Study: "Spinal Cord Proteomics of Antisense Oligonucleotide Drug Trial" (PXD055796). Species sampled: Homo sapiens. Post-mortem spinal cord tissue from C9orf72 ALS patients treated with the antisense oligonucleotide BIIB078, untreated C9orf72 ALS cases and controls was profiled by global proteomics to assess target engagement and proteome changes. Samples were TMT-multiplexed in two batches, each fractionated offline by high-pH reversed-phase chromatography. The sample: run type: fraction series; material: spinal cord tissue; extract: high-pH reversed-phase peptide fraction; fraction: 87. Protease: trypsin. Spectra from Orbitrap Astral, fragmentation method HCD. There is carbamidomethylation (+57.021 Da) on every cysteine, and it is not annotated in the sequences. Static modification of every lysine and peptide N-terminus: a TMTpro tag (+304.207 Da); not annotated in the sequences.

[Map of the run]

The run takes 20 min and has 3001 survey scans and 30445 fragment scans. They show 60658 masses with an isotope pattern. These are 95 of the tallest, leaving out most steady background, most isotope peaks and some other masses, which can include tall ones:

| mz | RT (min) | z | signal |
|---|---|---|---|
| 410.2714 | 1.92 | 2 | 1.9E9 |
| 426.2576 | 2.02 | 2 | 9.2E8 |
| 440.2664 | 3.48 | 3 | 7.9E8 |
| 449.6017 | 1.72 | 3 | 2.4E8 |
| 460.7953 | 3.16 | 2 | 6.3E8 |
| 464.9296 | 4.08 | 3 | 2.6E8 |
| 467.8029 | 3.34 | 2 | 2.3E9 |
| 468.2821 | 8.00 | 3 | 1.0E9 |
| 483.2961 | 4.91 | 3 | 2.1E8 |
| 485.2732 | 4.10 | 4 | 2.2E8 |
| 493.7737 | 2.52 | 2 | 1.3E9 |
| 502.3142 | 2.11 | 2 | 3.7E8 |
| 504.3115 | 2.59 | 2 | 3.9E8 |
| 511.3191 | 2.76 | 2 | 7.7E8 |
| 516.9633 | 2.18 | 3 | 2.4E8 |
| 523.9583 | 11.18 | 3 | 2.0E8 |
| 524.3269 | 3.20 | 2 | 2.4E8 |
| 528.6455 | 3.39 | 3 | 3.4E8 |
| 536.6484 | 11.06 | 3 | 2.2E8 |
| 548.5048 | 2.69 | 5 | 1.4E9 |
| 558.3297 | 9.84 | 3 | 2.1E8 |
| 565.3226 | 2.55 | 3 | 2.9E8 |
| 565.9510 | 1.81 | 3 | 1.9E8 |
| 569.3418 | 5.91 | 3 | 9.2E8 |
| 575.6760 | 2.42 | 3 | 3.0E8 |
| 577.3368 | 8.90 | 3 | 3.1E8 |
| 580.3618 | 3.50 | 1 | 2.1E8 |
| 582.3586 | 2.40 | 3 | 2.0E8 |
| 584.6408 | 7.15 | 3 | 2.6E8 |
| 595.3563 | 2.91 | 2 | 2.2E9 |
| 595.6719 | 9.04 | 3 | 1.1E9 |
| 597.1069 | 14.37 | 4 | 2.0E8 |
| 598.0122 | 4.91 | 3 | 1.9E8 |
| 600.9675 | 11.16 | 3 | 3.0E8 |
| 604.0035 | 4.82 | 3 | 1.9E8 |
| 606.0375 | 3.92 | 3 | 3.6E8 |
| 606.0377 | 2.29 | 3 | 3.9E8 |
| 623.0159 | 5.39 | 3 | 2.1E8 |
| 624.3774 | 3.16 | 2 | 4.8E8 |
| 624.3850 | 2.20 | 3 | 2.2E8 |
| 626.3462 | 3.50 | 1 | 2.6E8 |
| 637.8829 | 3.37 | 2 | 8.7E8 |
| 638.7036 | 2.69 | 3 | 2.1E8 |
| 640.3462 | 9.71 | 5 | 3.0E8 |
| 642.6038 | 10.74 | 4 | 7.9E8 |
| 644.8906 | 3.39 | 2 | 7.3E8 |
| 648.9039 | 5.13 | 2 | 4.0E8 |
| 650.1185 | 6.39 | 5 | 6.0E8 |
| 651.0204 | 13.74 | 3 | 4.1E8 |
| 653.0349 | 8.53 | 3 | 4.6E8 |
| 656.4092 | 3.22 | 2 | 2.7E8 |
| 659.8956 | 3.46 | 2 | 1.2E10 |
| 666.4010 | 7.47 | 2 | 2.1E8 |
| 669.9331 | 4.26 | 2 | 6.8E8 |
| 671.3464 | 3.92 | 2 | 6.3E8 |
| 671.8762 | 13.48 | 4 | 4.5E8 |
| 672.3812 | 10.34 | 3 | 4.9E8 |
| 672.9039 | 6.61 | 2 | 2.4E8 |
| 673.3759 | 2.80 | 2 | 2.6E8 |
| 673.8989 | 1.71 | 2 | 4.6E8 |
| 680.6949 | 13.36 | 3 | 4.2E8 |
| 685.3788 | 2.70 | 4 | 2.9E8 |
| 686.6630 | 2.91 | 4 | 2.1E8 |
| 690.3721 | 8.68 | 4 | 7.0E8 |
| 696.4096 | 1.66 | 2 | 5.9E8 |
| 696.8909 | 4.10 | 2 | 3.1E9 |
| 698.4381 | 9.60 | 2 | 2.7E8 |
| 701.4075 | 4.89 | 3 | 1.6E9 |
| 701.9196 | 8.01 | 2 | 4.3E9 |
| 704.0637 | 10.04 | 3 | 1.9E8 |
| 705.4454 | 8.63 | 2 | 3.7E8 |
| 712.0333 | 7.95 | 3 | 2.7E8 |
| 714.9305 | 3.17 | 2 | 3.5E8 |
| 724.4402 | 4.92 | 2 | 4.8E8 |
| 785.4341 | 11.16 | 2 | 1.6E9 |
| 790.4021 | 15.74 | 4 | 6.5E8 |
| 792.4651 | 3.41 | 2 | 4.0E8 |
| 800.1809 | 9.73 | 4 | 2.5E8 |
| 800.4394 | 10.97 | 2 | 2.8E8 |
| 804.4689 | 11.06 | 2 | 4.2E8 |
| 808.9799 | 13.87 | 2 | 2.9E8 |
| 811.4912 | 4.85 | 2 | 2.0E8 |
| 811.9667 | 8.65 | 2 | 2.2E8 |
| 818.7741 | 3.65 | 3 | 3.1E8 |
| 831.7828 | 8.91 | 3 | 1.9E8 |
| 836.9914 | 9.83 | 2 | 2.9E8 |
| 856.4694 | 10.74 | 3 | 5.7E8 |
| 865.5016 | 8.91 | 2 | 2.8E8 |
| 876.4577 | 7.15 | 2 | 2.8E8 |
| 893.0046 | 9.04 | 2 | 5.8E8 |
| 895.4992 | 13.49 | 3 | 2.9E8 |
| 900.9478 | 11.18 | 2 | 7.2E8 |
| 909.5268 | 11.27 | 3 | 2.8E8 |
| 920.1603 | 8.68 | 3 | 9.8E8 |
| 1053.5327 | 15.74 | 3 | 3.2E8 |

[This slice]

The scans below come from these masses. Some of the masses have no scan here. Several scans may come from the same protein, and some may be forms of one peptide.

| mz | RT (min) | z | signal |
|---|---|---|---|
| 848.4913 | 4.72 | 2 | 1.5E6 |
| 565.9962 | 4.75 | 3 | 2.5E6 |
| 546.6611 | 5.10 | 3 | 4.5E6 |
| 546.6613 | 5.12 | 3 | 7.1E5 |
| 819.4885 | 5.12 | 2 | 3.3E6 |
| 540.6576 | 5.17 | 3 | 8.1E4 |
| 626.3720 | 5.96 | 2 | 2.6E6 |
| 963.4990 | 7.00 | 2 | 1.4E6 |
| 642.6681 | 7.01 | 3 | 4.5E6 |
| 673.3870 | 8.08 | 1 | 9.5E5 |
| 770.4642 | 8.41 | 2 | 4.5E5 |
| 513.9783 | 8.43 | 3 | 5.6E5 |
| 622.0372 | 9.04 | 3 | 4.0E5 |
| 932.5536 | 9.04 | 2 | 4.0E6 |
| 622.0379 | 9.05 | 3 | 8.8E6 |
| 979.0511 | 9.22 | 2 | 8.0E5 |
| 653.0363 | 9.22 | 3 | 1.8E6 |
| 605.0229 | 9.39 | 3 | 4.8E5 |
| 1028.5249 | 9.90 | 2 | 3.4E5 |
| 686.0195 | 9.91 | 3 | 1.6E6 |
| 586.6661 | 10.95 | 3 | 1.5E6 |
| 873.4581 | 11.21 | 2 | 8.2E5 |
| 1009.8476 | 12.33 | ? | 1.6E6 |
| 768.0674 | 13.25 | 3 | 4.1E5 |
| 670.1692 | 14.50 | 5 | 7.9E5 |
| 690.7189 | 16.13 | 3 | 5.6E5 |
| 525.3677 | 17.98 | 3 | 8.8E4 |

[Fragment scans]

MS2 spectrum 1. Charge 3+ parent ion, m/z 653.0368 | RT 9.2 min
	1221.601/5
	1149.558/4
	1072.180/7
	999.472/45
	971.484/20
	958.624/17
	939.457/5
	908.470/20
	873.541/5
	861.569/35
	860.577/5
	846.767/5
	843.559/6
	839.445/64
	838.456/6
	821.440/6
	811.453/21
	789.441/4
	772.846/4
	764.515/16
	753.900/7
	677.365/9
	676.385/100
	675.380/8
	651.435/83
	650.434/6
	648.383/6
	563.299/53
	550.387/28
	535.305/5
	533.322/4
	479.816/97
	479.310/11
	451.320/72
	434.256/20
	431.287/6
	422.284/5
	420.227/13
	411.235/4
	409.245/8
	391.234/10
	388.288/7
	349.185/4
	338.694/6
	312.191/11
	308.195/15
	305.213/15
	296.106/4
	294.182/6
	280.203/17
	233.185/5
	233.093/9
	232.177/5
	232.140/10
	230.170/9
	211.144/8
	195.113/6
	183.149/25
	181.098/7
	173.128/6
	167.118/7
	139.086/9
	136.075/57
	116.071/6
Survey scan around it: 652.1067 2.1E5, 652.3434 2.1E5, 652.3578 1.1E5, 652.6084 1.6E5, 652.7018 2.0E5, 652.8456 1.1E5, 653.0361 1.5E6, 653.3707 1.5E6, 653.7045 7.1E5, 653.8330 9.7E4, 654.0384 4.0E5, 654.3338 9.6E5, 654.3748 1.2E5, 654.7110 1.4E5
Peak identities:
- Y immonium, 136.075
- int(PP-CO), 167.118
- int(PI-CO), 183.149
- int(PP), 195.113
- int(PI), 211.144
- int(PIT-H2O), 294.182
- intact tag, 305.213
- int(PPI), 308.195
- int(PIT), 312.191
- int(PPIT), 409.245
- y5-H2O++, 422.284
- y5++, 431.287
- b1, 434.256
- y1, 451.320
- y6++, 479.816
- a2, 535.305
- y2, 550.387
- b2, 563.299
- a3, 648.383
- y3, 651.435
- b3, 676.385
- y4, 764.515
- a4, 811.453
- b4-H2O, 821.440
- b4, 839.445
- y5-H2O, 843.559
- y5, 861.569
- y6, 958.624
- a5, 971.484
- b5, 999.472
ID: EELYCPPITVK
Certainty: very high

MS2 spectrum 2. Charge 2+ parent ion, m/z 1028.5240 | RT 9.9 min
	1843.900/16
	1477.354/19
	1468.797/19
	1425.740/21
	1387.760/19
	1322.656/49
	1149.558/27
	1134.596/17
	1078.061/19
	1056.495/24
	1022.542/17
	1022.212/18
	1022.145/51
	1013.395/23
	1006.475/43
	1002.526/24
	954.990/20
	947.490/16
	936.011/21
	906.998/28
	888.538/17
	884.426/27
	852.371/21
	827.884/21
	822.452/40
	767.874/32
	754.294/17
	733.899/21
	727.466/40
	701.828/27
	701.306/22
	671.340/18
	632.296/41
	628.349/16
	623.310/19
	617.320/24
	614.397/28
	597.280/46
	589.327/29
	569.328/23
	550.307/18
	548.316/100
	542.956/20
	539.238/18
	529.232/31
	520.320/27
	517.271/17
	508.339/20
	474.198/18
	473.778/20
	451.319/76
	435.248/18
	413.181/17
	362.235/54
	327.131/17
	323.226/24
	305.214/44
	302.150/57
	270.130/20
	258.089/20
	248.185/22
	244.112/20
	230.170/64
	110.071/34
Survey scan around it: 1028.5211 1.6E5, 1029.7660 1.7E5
Peak identities:
- intact tag, 305.214
- b1, 362.235
- y1, 451.319
- a2, 520.320
- b2, 548.316
- y9, 1322.656
ID: GWWPCVAEEGEK
Certainty: high

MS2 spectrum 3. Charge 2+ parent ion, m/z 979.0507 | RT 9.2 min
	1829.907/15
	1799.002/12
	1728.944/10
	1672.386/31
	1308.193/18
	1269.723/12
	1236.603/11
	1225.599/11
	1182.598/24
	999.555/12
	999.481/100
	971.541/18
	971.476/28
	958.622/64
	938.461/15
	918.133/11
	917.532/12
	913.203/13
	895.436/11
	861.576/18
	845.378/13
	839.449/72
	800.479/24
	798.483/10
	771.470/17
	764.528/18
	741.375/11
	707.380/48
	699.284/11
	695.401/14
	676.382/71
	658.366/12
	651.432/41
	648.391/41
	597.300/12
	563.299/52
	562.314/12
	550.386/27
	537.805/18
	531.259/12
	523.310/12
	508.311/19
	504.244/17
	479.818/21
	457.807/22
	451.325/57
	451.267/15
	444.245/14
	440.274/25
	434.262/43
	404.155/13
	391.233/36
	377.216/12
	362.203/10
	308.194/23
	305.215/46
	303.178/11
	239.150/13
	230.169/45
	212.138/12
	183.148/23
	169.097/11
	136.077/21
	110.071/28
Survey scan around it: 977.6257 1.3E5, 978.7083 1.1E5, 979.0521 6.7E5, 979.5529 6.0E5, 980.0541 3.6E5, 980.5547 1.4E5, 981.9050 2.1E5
Same neutral mass as scan 1, in a different charge state and at about the same time. Recurring here: that scan's b5, y1, y2, y3, y4, y5, y6 and y6++.
Peak identities:
- Y immonium, 136.077
- intact tag, 305.215
- b1, 434.262
- y1, 451.325
- y6++, 479.818
- int(PPITV), 508.311
- y2, 550.386
- b2, 563.299
- a3, 648.391
- y3, 651.432
- b3-H2O, 658.366
- b3, 676.382
- y4, 764.528
- b4, 839.449
- y5, 861.576
- y6, 958.622
- b5, 999.481
ID: EELYCPPITVK
Certainty: very high

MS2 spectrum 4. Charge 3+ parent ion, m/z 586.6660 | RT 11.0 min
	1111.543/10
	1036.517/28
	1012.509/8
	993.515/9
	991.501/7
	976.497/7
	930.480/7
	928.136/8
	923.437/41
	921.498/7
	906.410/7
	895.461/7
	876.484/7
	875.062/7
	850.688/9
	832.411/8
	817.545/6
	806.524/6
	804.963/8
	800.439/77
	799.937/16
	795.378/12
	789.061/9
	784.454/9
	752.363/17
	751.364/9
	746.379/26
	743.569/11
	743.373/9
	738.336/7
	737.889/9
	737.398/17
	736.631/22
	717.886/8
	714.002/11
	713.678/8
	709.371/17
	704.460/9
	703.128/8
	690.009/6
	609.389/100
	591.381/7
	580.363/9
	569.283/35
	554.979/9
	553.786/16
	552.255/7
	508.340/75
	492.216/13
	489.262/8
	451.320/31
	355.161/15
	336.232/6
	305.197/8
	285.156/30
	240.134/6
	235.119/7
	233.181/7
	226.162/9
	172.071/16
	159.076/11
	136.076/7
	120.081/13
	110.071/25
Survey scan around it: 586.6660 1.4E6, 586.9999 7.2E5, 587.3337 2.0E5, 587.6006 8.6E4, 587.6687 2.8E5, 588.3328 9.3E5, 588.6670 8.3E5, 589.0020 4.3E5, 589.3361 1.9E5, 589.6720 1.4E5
Peak identities: -
ID: not identified

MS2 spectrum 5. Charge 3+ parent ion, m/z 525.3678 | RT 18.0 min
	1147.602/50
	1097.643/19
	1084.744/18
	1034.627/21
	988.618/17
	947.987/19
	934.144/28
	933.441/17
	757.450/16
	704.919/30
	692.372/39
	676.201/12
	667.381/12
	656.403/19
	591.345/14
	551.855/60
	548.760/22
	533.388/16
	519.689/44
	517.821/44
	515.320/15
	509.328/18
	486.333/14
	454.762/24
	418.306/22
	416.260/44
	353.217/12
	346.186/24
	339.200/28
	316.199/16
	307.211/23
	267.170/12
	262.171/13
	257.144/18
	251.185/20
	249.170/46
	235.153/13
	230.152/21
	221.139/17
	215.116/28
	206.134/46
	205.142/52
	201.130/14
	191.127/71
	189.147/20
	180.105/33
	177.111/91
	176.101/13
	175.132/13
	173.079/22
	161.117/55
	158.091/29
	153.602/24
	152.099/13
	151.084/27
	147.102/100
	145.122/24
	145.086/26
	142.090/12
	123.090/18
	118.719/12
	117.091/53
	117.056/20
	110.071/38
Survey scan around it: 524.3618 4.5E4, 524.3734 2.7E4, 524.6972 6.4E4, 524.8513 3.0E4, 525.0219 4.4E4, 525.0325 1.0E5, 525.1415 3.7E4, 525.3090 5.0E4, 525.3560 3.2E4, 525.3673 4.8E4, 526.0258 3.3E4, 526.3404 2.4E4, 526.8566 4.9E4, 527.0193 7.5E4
Peak identities: -
ID: no confident match

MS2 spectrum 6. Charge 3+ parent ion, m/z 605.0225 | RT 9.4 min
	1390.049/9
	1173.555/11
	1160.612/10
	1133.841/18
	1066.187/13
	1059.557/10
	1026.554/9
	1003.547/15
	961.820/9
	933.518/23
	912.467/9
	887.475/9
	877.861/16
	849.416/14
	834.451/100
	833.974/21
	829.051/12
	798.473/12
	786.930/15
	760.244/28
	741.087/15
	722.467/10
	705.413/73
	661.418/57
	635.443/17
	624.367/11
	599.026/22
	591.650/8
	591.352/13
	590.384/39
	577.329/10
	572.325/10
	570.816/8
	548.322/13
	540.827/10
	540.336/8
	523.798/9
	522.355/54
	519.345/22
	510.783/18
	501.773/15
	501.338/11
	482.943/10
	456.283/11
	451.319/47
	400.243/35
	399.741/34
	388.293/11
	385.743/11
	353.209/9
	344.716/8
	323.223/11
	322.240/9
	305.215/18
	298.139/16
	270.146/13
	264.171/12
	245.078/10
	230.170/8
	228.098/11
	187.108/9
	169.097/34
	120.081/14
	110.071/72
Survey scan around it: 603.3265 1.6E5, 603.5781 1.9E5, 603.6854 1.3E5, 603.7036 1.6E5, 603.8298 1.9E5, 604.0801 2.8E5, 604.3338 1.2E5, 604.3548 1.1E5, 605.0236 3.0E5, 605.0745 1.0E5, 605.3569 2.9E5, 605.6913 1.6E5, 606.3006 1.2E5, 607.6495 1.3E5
Peak identities:
- intact tag, 305.215
- y1, 451.319
- b2-H2O, 501.338
- b2, 519.345
- y2, 522.355
- b3, 590.384
- p-H2O+++, 599.026
- y3, 635.443
- b4, 705.413
- y4, 722.467
- b5, 834.451
- b6, 933.518
- b9-H2O, 1160.612
ID: TLADEVSASLAK
Certainty: very high

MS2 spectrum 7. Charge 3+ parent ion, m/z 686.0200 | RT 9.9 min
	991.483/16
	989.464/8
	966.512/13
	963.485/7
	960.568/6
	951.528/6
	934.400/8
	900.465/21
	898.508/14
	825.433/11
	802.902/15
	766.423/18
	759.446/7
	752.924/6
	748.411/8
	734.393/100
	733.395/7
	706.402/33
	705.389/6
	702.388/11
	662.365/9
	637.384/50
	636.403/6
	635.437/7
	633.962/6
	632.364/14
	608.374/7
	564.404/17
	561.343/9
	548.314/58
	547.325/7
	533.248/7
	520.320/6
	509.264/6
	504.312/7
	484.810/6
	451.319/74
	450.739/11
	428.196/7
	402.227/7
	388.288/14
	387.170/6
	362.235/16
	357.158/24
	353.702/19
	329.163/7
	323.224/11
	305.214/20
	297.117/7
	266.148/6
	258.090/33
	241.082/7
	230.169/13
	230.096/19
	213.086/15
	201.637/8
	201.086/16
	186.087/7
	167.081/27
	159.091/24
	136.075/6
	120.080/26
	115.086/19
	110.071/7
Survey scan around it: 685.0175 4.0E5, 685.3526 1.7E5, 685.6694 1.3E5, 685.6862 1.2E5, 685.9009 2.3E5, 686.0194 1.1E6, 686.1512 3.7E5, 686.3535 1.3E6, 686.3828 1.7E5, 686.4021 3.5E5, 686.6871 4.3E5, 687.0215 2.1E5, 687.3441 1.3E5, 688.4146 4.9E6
The same neutral mass as scan 2, in a different charge state and at about the same time. The peaks in common include that scan's b1, b2 and y1.
Peak identities:
- W immonium, 159.091
- int(AE), 201.086
- int(PC-CO), 230.096
- int(PC), 258.090
- intact tag, 305.214
- int(PCV), 357.158
- b1, 362.235
- int(PCVA), 428.196
- y1, 451.319
- a2, 520.320
- b2, 548.314
- y3, 637.384
- a3, 706.402
- b3, 734.393
- y4-H2O, 748.411
- y4, 766.423
- a5, 963.485
- y6, 966.512
- b5, 991.483
ID: GWWPCVAEEGEK
Certainty: very high

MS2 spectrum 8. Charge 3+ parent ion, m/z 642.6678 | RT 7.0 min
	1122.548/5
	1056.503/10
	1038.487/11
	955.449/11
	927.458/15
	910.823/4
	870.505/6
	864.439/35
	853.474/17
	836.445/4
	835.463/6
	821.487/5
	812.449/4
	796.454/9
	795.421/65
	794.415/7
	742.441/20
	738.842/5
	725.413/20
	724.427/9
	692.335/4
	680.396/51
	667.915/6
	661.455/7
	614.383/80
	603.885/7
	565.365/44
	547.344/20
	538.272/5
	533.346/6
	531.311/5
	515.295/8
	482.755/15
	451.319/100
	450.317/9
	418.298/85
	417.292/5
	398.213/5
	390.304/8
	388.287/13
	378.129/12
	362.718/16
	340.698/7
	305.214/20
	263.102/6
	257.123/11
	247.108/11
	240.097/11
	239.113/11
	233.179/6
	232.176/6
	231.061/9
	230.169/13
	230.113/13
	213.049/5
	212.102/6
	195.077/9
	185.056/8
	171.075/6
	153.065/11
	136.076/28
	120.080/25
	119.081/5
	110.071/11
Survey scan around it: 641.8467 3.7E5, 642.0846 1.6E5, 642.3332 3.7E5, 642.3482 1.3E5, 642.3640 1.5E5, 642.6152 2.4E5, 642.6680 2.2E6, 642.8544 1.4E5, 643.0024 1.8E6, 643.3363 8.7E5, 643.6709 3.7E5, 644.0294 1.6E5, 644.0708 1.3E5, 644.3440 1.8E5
Peak identities:
- F immonium, 120.080
- Y immonium, 136.076
- int(TQ-H2O), 212.102
- int(TQ), 230.113
- int(DD), 231.061
- int(QQ), 257.123
- int(FD), 263.102
- intact tag, 305.214
- int(FDD), 378.129
- a1, 390.304
- b1, 418.298
- y1, 451.319
- b2, 565.365
- y2, 614.383
- b3, 680.396
- y3-H2O, 724.427
- y3-NH3, 725.413
- y3, 742.441
- b4, 795.421
- y4-NH3, 853.474
- y4, 870.505
- a5, 927.458
- b5, 955.449
- b6-H2O, 1038.487
- b6, 1056.503
ID: LFDDCTQQYK
Certainty: very high

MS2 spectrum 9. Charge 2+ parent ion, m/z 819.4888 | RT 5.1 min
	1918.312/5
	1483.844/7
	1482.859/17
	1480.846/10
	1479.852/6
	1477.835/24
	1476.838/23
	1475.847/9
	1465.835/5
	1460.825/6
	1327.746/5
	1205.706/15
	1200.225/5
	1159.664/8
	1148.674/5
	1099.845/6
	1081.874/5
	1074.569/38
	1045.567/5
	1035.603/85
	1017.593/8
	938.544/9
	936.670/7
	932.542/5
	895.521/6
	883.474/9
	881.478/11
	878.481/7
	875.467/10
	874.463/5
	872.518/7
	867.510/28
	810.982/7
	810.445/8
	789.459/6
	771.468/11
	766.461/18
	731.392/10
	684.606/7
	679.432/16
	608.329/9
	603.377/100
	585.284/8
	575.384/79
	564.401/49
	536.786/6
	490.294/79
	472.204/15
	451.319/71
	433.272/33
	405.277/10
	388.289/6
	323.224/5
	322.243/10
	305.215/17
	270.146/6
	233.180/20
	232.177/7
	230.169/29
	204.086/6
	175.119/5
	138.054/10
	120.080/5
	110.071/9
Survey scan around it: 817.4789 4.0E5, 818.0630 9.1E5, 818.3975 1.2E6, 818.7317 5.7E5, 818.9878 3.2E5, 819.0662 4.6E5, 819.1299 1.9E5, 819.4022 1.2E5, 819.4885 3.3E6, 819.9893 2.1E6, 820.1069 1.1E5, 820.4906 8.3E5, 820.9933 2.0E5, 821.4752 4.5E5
Peak identities:
- int(PAT), 270.146
- intact tag, 305.215
- a1, 405.277
- b1, 433.272
- y1, 451.319
- int(PATSD), 472.204
- b2, 490.294
- y2, 564.401
- a3, 575.384
- int(PATSDI), 585.284
- b3, 603.377
- y3, 679.432
- y4, 766.461
- b5, 771.468
- p-NH3++, 810.982
- y5, 867.510
- b6, 872.518
- y6, 938.544
- y7-H2O, 1017.593
- y7, 1035.603
- b8, 1074.569
- y8, 1148.674
- y9, 1205.706
ID: QGLPATSDIK
Certainty: very high

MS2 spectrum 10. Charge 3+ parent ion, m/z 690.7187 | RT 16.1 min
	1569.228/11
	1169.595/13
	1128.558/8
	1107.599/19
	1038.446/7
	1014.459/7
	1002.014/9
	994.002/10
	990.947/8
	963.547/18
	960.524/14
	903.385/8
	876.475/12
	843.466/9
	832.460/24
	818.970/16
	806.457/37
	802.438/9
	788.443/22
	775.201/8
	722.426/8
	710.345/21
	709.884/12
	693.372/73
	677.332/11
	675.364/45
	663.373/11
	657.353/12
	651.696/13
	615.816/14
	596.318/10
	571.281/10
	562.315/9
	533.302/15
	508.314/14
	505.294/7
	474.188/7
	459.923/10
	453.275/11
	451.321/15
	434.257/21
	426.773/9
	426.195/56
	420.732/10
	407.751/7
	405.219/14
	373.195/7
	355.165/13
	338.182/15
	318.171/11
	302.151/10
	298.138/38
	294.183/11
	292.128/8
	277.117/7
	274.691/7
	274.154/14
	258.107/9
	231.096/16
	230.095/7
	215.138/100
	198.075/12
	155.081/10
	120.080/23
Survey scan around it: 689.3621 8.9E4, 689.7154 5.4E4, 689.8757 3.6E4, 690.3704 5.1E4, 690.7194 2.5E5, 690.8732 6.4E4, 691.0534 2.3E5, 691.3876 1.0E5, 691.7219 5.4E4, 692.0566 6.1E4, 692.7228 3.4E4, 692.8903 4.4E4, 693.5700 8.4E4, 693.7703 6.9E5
Peak identities:
- F immonium, 120.080
- y2, 215.138
- int(AEG), 258.107
- int(PAE), 298.138
- int(PGF), 302.151
- int(PAEGA), 426.195
- b1, 434.257
- b2, 505.294
- b4-H2O, 675.364
- b4, 693.372
- b5-H2O, 788.443
- b5, 806.457
- b7, 960.524
- y10, 963.547
- b8, 1107.599
ID: EATSIPGFPAEGAIPLPV
Certainty: high

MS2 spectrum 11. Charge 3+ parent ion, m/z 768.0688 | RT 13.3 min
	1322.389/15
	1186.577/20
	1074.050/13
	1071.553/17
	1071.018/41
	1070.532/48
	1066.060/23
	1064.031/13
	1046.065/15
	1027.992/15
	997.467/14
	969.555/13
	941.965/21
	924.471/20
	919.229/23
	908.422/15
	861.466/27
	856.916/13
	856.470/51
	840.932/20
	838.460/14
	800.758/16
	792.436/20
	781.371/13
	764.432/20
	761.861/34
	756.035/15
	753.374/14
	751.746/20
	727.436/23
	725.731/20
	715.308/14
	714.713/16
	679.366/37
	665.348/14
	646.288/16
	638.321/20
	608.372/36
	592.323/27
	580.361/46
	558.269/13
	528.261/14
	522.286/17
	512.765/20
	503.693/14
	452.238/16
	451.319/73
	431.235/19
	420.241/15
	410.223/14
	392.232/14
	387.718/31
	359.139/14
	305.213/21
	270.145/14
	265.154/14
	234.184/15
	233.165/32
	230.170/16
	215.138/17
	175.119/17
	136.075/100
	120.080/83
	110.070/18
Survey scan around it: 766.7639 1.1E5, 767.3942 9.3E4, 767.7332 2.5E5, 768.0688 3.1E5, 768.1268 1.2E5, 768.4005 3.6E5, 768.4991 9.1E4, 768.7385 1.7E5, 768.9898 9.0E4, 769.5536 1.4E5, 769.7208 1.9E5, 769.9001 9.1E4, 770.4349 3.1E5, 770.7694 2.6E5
Peak identities:
- F immonium, 120.080
- Y immonium, 136.075
- intact tag, 305.213
- y1, 451.319
- y2, 580.361
- b3, 592.323
- b4, 679.366
- y3, 727.436
- b5, 792.436
- y4-H2O, 838.460
- y4, 856.470
- y5, 969.555
- b8, 1186.577
ID: TGESLCYAFIEFEK
Certainty: very high

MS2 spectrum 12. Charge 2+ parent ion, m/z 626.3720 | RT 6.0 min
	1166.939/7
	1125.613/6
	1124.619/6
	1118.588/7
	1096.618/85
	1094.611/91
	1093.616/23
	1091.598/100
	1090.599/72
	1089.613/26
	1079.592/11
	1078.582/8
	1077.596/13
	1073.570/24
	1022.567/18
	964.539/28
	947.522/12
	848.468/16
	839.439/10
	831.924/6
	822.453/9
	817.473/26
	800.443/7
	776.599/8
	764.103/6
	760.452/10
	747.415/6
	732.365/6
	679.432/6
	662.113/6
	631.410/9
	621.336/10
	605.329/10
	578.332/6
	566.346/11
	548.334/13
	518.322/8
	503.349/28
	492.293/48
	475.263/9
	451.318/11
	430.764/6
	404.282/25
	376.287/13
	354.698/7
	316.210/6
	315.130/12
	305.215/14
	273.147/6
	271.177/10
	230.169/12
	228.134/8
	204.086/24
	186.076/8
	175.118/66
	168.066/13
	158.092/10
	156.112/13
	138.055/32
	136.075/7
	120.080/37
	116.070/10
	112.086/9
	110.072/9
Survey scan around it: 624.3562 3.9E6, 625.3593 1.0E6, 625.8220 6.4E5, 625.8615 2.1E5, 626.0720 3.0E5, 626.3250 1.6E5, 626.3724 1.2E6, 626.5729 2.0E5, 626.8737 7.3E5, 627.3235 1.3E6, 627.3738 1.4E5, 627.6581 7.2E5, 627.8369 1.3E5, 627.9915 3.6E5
Peak identities:
- R-NH3 immonium, 112.086
- F immonium, 120.080
- y1-NH3, 158.092
- y1, 175.118
- y2-NH3, 271.177
- intact tag, 305.215
- int(QEG), 315.130
- a1, 376.287
- b1, 404.282
- y4-NH3, 475.263
- y4, 492.293
- b2, 503.349
- y5, 621.336
- b3, 631.410
- y6-NH3, 732.365
- b4, 760.452
- b5-NH3, 800.443
- b5, 817.473
- y7, 848.468
- b6-NH3, 947.522
- b6, 964.539
ID: VVQEGFLR
Certainty: very high

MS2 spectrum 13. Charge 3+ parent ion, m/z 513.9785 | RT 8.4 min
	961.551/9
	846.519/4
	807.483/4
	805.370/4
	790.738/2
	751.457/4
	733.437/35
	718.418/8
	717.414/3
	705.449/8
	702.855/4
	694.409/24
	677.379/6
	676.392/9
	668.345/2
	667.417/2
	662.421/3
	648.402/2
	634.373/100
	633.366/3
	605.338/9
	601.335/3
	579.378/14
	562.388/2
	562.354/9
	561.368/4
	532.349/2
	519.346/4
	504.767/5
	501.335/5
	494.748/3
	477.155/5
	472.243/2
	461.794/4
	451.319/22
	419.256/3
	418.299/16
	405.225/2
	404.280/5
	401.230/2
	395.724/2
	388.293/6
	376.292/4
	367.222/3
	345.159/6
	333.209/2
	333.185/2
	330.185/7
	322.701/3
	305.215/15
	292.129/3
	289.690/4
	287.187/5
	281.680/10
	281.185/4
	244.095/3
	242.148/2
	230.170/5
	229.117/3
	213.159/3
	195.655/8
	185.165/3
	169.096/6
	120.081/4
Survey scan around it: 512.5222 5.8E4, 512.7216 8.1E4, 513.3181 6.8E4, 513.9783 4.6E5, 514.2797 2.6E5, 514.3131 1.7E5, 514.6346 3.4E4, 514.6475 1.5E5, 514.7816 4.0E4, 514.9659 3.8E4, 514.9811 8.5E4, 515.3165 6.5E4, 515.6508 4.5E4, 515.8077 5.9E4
Peak identities:
- int(VL-CO), 185.165
- int(VL), 213.159
- int(LD), 229.117
- int(DQ), 244.095
- y2-NH3++, 281.680
- intact tag, 305.215
- b1, 418.299
- y1, 451.319
- b2-H2O, 501.335
- b2, 519.346
- y2-H2O, 561.368
- y2-NH3, 562.354
- y2, 579.378
- b3, 634.373
- y3-H2O, 676.392
- y3-NH3, 677.379
- y3, 694.409
- a4, 705.449
- b4, 733.437
- y4, 807.483
- b5, 846.519
- b6, 961.551
ID: ITDVLDQK
Certainty: very high

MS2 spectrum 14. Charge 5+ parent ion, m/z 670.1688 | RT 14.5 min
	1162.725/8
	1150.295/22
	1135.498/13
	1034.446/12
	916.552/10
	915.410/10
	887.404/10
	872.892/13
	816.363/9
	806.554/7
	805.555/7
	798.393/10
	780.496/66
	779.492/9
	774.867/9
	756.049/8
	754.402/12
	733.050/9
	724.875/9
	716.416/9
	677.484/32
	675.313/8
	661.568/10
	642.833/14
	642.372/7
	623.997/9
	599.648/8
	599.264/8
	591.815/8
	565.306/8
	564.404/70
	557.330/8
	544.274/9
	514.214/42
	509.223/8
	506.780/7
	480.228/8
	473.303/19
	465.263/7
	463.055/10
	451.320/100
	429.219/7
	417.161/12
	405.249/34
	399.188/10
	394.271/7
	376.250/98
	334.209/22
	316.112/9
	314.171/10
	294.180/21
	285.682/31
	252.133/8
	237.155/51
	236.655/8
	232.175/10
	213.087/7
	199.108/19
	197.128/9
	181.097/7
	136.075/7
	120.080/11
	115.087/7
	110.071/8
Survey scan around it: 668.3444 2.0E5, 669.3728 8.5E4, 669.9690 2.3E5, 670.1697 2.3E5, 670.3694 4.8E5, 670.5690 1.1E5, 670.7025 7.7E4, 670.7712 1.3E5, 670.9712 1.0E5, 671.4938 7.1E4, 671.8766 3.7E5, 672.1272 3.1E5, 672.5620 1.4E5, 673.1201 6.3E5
Peak identities:
- Y immonium, 136.075
- int(PPV), 294.180
- int(AED), 316.112
- b1, 376.250
- int(PTAE), 399.188
- int(PPPL), 405.249
- int(TAED), 417.161
- y1, 451.320
- b2, 473.303
- int(PTAED), 514.214
- int(PPVYS), 544.274
- y2, 564.404
- int(PPVYSM), 675.313
- y3, 677.484
- y10++, 716.416
- b5, 780.496
- y4, 805.555
- y4 isotope, 806.554
ID: APPPLPPVYSMETETPTAEDIQLLK picked at isotope +1
Certainty: high

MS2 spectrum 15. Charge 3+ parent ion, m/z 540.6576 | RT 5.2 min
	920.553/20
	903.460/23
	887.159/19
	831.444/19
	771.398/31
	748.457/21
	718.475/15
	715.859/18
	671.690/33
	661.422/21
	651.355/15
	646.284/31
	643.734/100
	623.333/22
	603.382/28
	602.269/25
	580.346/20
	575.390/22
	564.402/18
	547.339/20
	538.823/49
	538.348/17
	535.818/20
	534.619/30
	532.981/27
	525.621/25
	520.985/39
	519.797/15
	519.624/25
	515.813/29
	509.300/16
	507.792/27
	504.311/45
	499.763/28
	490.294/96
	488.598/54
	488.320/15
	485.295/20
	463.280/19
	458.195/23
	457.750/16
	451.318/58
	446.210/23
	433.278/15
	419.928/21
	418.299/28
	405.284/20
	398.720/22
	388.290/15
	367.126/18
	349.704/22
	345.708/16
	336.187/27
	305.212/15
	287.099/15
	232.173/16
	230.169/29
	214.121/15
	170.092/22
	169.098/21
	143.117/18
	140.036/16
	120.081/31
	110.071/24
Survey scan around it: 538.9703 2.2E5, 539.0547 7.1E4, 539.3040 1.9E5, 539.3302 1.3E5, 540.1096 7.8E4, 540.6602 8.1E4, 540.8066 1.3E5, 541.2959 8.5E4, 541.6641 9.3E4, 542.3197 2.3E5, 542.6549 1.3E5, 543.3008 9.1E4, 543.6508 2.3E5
Against scan 9, this peptide measures about 18.01 Da lighter. The peaks in common include scan 9's b1, b2, b3, y1 and y2. Moved by the same mass: scan 9's y3 to 661.422, y4 to 748.457.
Peak identities:
- a1, 405.284
- b1, 433.278
- y1, 451.318
- b2, 490.294
- y7++, 509.300
- y2, 564.402
- a3, 575.390
- b3, 603.382
- y3, 661.422
- y4, 748.457
- y6, 920.553
ID: QGLPATSD[Dehydrated]IK
Certainty: moderate
Next best: QGLPATS[Dehydrated]DIK (very low)

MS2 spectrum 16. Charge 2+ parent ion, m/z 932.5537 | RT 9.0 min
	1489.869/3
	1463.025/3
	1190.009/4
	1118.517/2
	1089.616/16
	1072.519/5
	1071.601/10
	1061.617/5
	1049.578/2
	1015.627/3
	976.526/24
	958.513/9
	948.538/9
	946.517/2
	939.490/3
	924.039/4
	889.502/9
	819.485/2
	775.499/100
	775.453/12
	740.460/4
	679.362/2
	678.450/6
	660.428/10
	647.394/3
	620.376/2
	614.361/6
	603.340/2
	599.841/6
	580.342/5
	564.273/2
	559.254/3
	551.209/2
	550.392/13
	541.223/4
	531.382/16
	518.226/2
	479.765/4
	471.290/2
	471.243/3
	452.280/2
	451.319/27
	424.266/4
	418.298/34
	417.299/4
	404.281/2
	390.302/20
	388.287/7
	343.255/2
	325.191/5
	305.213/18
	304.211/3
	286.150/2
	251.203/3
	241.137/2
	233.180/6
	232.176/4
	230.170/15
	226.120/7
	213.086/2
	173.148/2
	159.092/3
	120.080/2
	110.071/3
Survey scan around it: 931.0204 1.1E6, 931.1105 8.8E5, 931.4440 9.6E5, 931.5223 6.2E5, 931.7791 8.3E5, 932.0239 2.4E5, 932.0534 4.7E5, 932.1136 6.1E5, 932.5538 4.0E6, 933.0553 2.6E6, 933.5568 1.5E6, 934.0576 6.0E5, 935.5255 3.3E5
Peak identities:
- int(PQ), 226.120
- intact tag, 305.213
- a1, 390.302
- b1, 418.298
- y1, 451.319
- b2, 531.382
- y2, 550.392
- b3, 660.428
- y3, 678.450
- b4, 775.453
- y4, 775.499
- b5, 889.502
- p-NH3++, 924.039
- a6, 948.538
- b6-H2O, 958.513
- b6, 976.526
- a7, 1061.617
- b7-H2O, 1071.601
- b7, 1089.616
ID: ILEDNSIPQVK
Certainty: very high

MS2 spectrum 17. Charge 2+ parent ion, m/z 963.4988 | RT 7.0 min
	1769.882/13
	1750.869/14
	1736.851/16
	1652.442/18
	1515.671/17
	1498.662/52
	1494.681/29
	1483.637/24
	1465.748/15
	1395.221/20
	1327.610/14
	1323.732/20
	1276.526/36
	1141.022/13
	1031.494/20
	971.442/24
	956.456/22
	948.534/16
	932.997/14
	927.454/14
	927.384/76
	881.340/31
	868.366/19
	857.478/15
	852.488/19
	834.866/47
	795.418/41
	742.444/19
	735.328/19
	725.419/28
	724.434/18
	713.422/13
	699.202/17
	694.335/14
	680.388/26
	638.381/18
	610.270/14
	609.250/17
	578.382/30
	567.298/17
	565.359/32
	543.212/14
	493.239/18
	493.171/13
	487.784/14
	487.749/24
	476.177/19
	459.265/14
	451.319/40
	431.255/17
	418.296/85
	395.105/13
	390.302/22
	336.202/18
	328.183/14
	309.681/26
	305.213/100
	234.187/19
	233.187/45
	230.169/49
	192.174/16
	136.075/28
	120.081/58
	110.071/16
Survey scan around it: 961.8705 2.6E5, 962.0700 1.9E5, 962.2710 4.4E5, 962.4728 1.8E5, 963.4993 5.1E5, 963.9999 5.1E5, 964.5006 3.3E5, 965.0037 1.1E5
The same neutral mass as scan 8, in a different charge state and at about the same time. The peaks in common include that scan's b1, b2, b3, b4, y1 and y3.
Peak identities:
- F immonium, 120.081
- Y immonium, 136.075
- intact tag, 305.213
- a1, 390.302
- b1, 418.296
- y1, 451.319
- b2, 565.359
- b3, 680.388
- y3-NH3, 725.419
- y3, 742.444
- b4, 795.418
- y4-H2O, 852.488
ID: LFDDCTQQYK
Certainty: very high

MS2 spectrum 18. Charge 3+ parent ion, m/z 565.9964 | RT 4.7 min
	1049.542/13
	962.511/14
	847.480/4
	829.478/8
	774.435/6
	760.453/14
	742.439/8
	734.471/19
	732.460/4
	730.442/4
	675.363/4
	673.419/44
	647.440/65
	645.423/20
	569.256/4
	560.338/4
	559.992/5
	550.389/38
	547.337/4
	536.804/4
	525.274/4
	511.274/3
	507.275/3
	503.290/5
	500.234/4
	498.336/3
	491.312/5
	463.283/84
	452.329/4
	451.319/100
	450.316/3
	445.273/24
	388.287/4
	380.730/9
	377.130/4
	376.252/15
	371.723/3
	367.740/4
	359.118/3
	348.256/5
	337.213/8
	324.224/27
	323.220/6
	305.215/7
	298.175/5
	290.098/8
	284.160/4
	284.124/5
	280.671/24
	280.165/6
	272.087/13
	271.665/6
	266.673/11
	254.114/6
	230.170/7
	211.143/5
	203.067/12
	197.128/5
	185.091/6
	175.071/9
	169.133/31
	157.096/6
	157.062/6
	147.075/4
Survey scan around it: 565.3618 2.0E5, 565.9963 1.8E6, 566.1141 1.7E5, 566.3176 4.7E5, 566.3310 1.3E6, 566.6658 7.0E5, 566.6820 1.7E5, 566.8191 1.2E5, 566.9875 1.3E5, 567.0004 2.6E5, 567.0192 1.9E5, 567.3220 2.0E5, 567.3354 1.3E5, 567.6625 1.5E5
Peak identities:
- int(SS-CO), 147.075
- int(SS-H2O), 157.062
- int(SP-CO), 157.096
- int(PV-CO), 169.133
- int(SS), 175.071
- int(SP), 185.091
- int(PV), 197.128
- int(SD), 203.067
- int(PL), 211.143
- int(SSD-H2O), 272.087
- int(SPL-H2O), 280.165
- int(SPV), 284.160
- int(SSD), 290.098
- int(SPL), 298.175
- intact tag, 305.215
- y3++, 324.224
- a1, 348.256
- y4++, 367.740
- b1, 376.252
- int(SSDS), 377.130
- b2-H2O, 445.273
- y1, 451.319
- b2, 463.283
- int(PLSSD), 500.234
- y2, 550.389
- p-H2O+++, 559.992
- b3, 560.338
- a4, 645.423
- y3, 647.440
- b4, 673.419
- a5, 732.460
- y4, 734.471
- b5-H2O, 742.439
- b5, 760.453
- b6-H2O, 829.478
- b6, 847.480
- b7, 962.511
- b8, 1049.542
ID: ASPLSSDSPVK
Certainty: very high

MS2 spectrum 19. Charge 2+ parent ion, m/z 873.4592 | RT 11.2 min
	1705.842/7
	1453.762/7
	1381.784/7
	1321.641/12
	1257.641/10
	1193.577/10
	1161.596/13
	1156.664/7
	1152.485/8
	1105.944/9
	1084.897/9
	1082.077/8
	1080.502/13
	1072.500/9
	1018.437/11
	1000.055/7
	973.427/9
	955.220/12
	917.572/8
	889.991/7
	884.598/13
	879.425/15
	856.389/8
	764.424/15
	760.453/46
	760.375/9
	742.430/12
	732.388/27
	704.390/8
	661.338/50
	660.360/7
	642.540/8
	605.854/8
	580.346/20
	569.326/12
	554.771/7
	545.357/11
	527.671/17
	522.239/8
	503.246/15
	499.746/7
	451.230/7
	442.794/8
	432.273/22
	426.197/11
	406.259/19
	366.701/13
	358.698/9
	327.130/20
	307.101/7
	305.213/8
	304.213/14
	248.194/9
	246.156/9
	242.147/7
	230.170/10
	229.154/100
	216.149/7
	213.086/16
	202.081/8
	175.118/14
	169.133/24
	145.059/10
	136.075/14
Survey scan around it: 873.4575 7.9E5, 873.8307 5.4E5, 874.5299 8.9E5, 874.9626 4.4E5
Peak identities:
- Y immonium, 136.075
- int(SGG), 202.081
- y2, 229.154
- intact tag, 305.213
- b1, 406.259
- b2, 569.326
- a3, 704.390
- b3, 732.388
- b4, 879.425
- b7, 1080.502
- b8, 1193.577
- b9-CH4SO, 1257.641
- b9, 1321.641
- b11-CH4SO, 1453.762
ID: TYYM[Oxidation]SGGLQPVPI
Certainty: very high

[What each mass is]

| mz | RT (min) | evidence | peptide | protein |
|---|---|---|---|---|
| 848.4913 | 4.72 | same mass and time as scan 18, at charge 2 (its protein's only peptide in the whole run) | ASPLSSDSPVK | C2CD2 (rests on one peptide) |
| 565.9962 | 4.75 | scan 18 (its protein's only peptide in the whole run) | ASPLSSDSPVK | C2CD2 (rests on one peptide) |
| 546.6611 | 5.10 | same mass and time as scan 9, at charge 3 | QGLPATSDIK | ATP8A1 |
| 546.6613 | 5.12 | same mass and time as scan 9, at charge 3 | QGLPATSDIK | ATP8A1 |
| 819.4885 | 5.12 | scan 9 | QGLPATSDIK | ATP8A1 |
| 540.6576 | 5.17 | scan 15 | QGLPATSD[Dehydrated]IK (site uncertain) | ATP8A1 |
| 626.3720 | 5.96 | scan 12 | VVQEGFLR | MAPT |
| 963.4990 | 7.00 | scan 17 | LFDDCTQQYK | PPP2R5D |
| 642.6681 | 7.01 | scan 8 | LFDDCTQQYK | PPP2R5D |
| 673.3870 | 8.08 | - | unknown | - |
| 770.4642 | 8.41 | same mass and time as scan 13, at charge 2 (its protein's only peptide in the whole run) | ITDVLDQK | RUFY1 (rests on one peptide) |
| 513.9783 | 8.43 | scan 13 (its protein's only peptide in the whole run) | ITDVLDQK | RUFY1 (rests on one peptide) |
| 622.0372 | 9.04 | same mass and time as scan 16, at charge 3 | ILEDNSIPQVK | PDHB |
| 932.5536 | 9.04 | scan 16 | ILEDNSIPQVK | PDHB |
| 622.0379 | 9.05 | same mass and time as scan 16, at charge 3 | ILEDNSIPQVK | PDHB |
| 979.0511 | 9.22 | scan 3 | EELYCPPITVK | DYSF |
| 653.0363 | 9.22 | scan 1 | EELYCPPITVK | DYSF |
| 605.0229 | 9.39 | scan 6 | TLADEVSASLAK | MAPT |
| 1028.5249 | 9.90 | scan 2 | GWWPCVAEEGEK | DYSF |
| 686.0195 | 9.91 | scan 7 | GWWPCVAEEGEK | DYSF |
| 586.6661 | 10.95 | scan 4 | unknown | - |
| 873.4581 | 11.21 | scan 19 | TYYM[Oxidation]SGGLQPVPI | PDHB |
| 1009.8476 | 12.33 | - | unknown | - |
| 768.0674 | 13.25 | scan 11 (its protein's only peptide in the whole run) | TGESLCYAFIEFEK | PPIL4 (rests on one peptide) |
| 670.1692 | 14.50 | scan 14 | APPPLPPVYSMETETPTAEDIQLLK picked at isotope +1 | PPP2R5D |
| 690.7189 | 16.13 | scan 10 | EATSIPGFPAEGAIPLPV | MAPT |
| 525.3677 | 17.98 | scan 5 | unknown | - |

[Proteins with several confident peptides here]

- Scans 1, 2, 3 and 7: 2 peptides of Dysferlin (DYSF, O75923). These scans cover residues 1394-1404 and 1967-1978 of its 2080 residues.
- Scans 6, 10 and 12: 3 peptides of Microtubule-associated protein tau (MAPT, P10636). These scans cover residues 131-138, 252-269 and 744-755 of its 758 residues.
- Scans 8, 14 and 17: 2 peptides of Serine/threonine-protein phosphatase 2A 56 kDa regulatory subunit delta isoform (PPP2R5D, Q14738). These scans cover residues 480-489 and 524-548 of its 602 residues.
- Scans 16 and 19: 2 peptides of Pyruvate dehydrogenase E1 component subunit beta, mitochondrial (PDHB, P11177). These scans cover residues 130-142 and 337-347 of its 359 residues.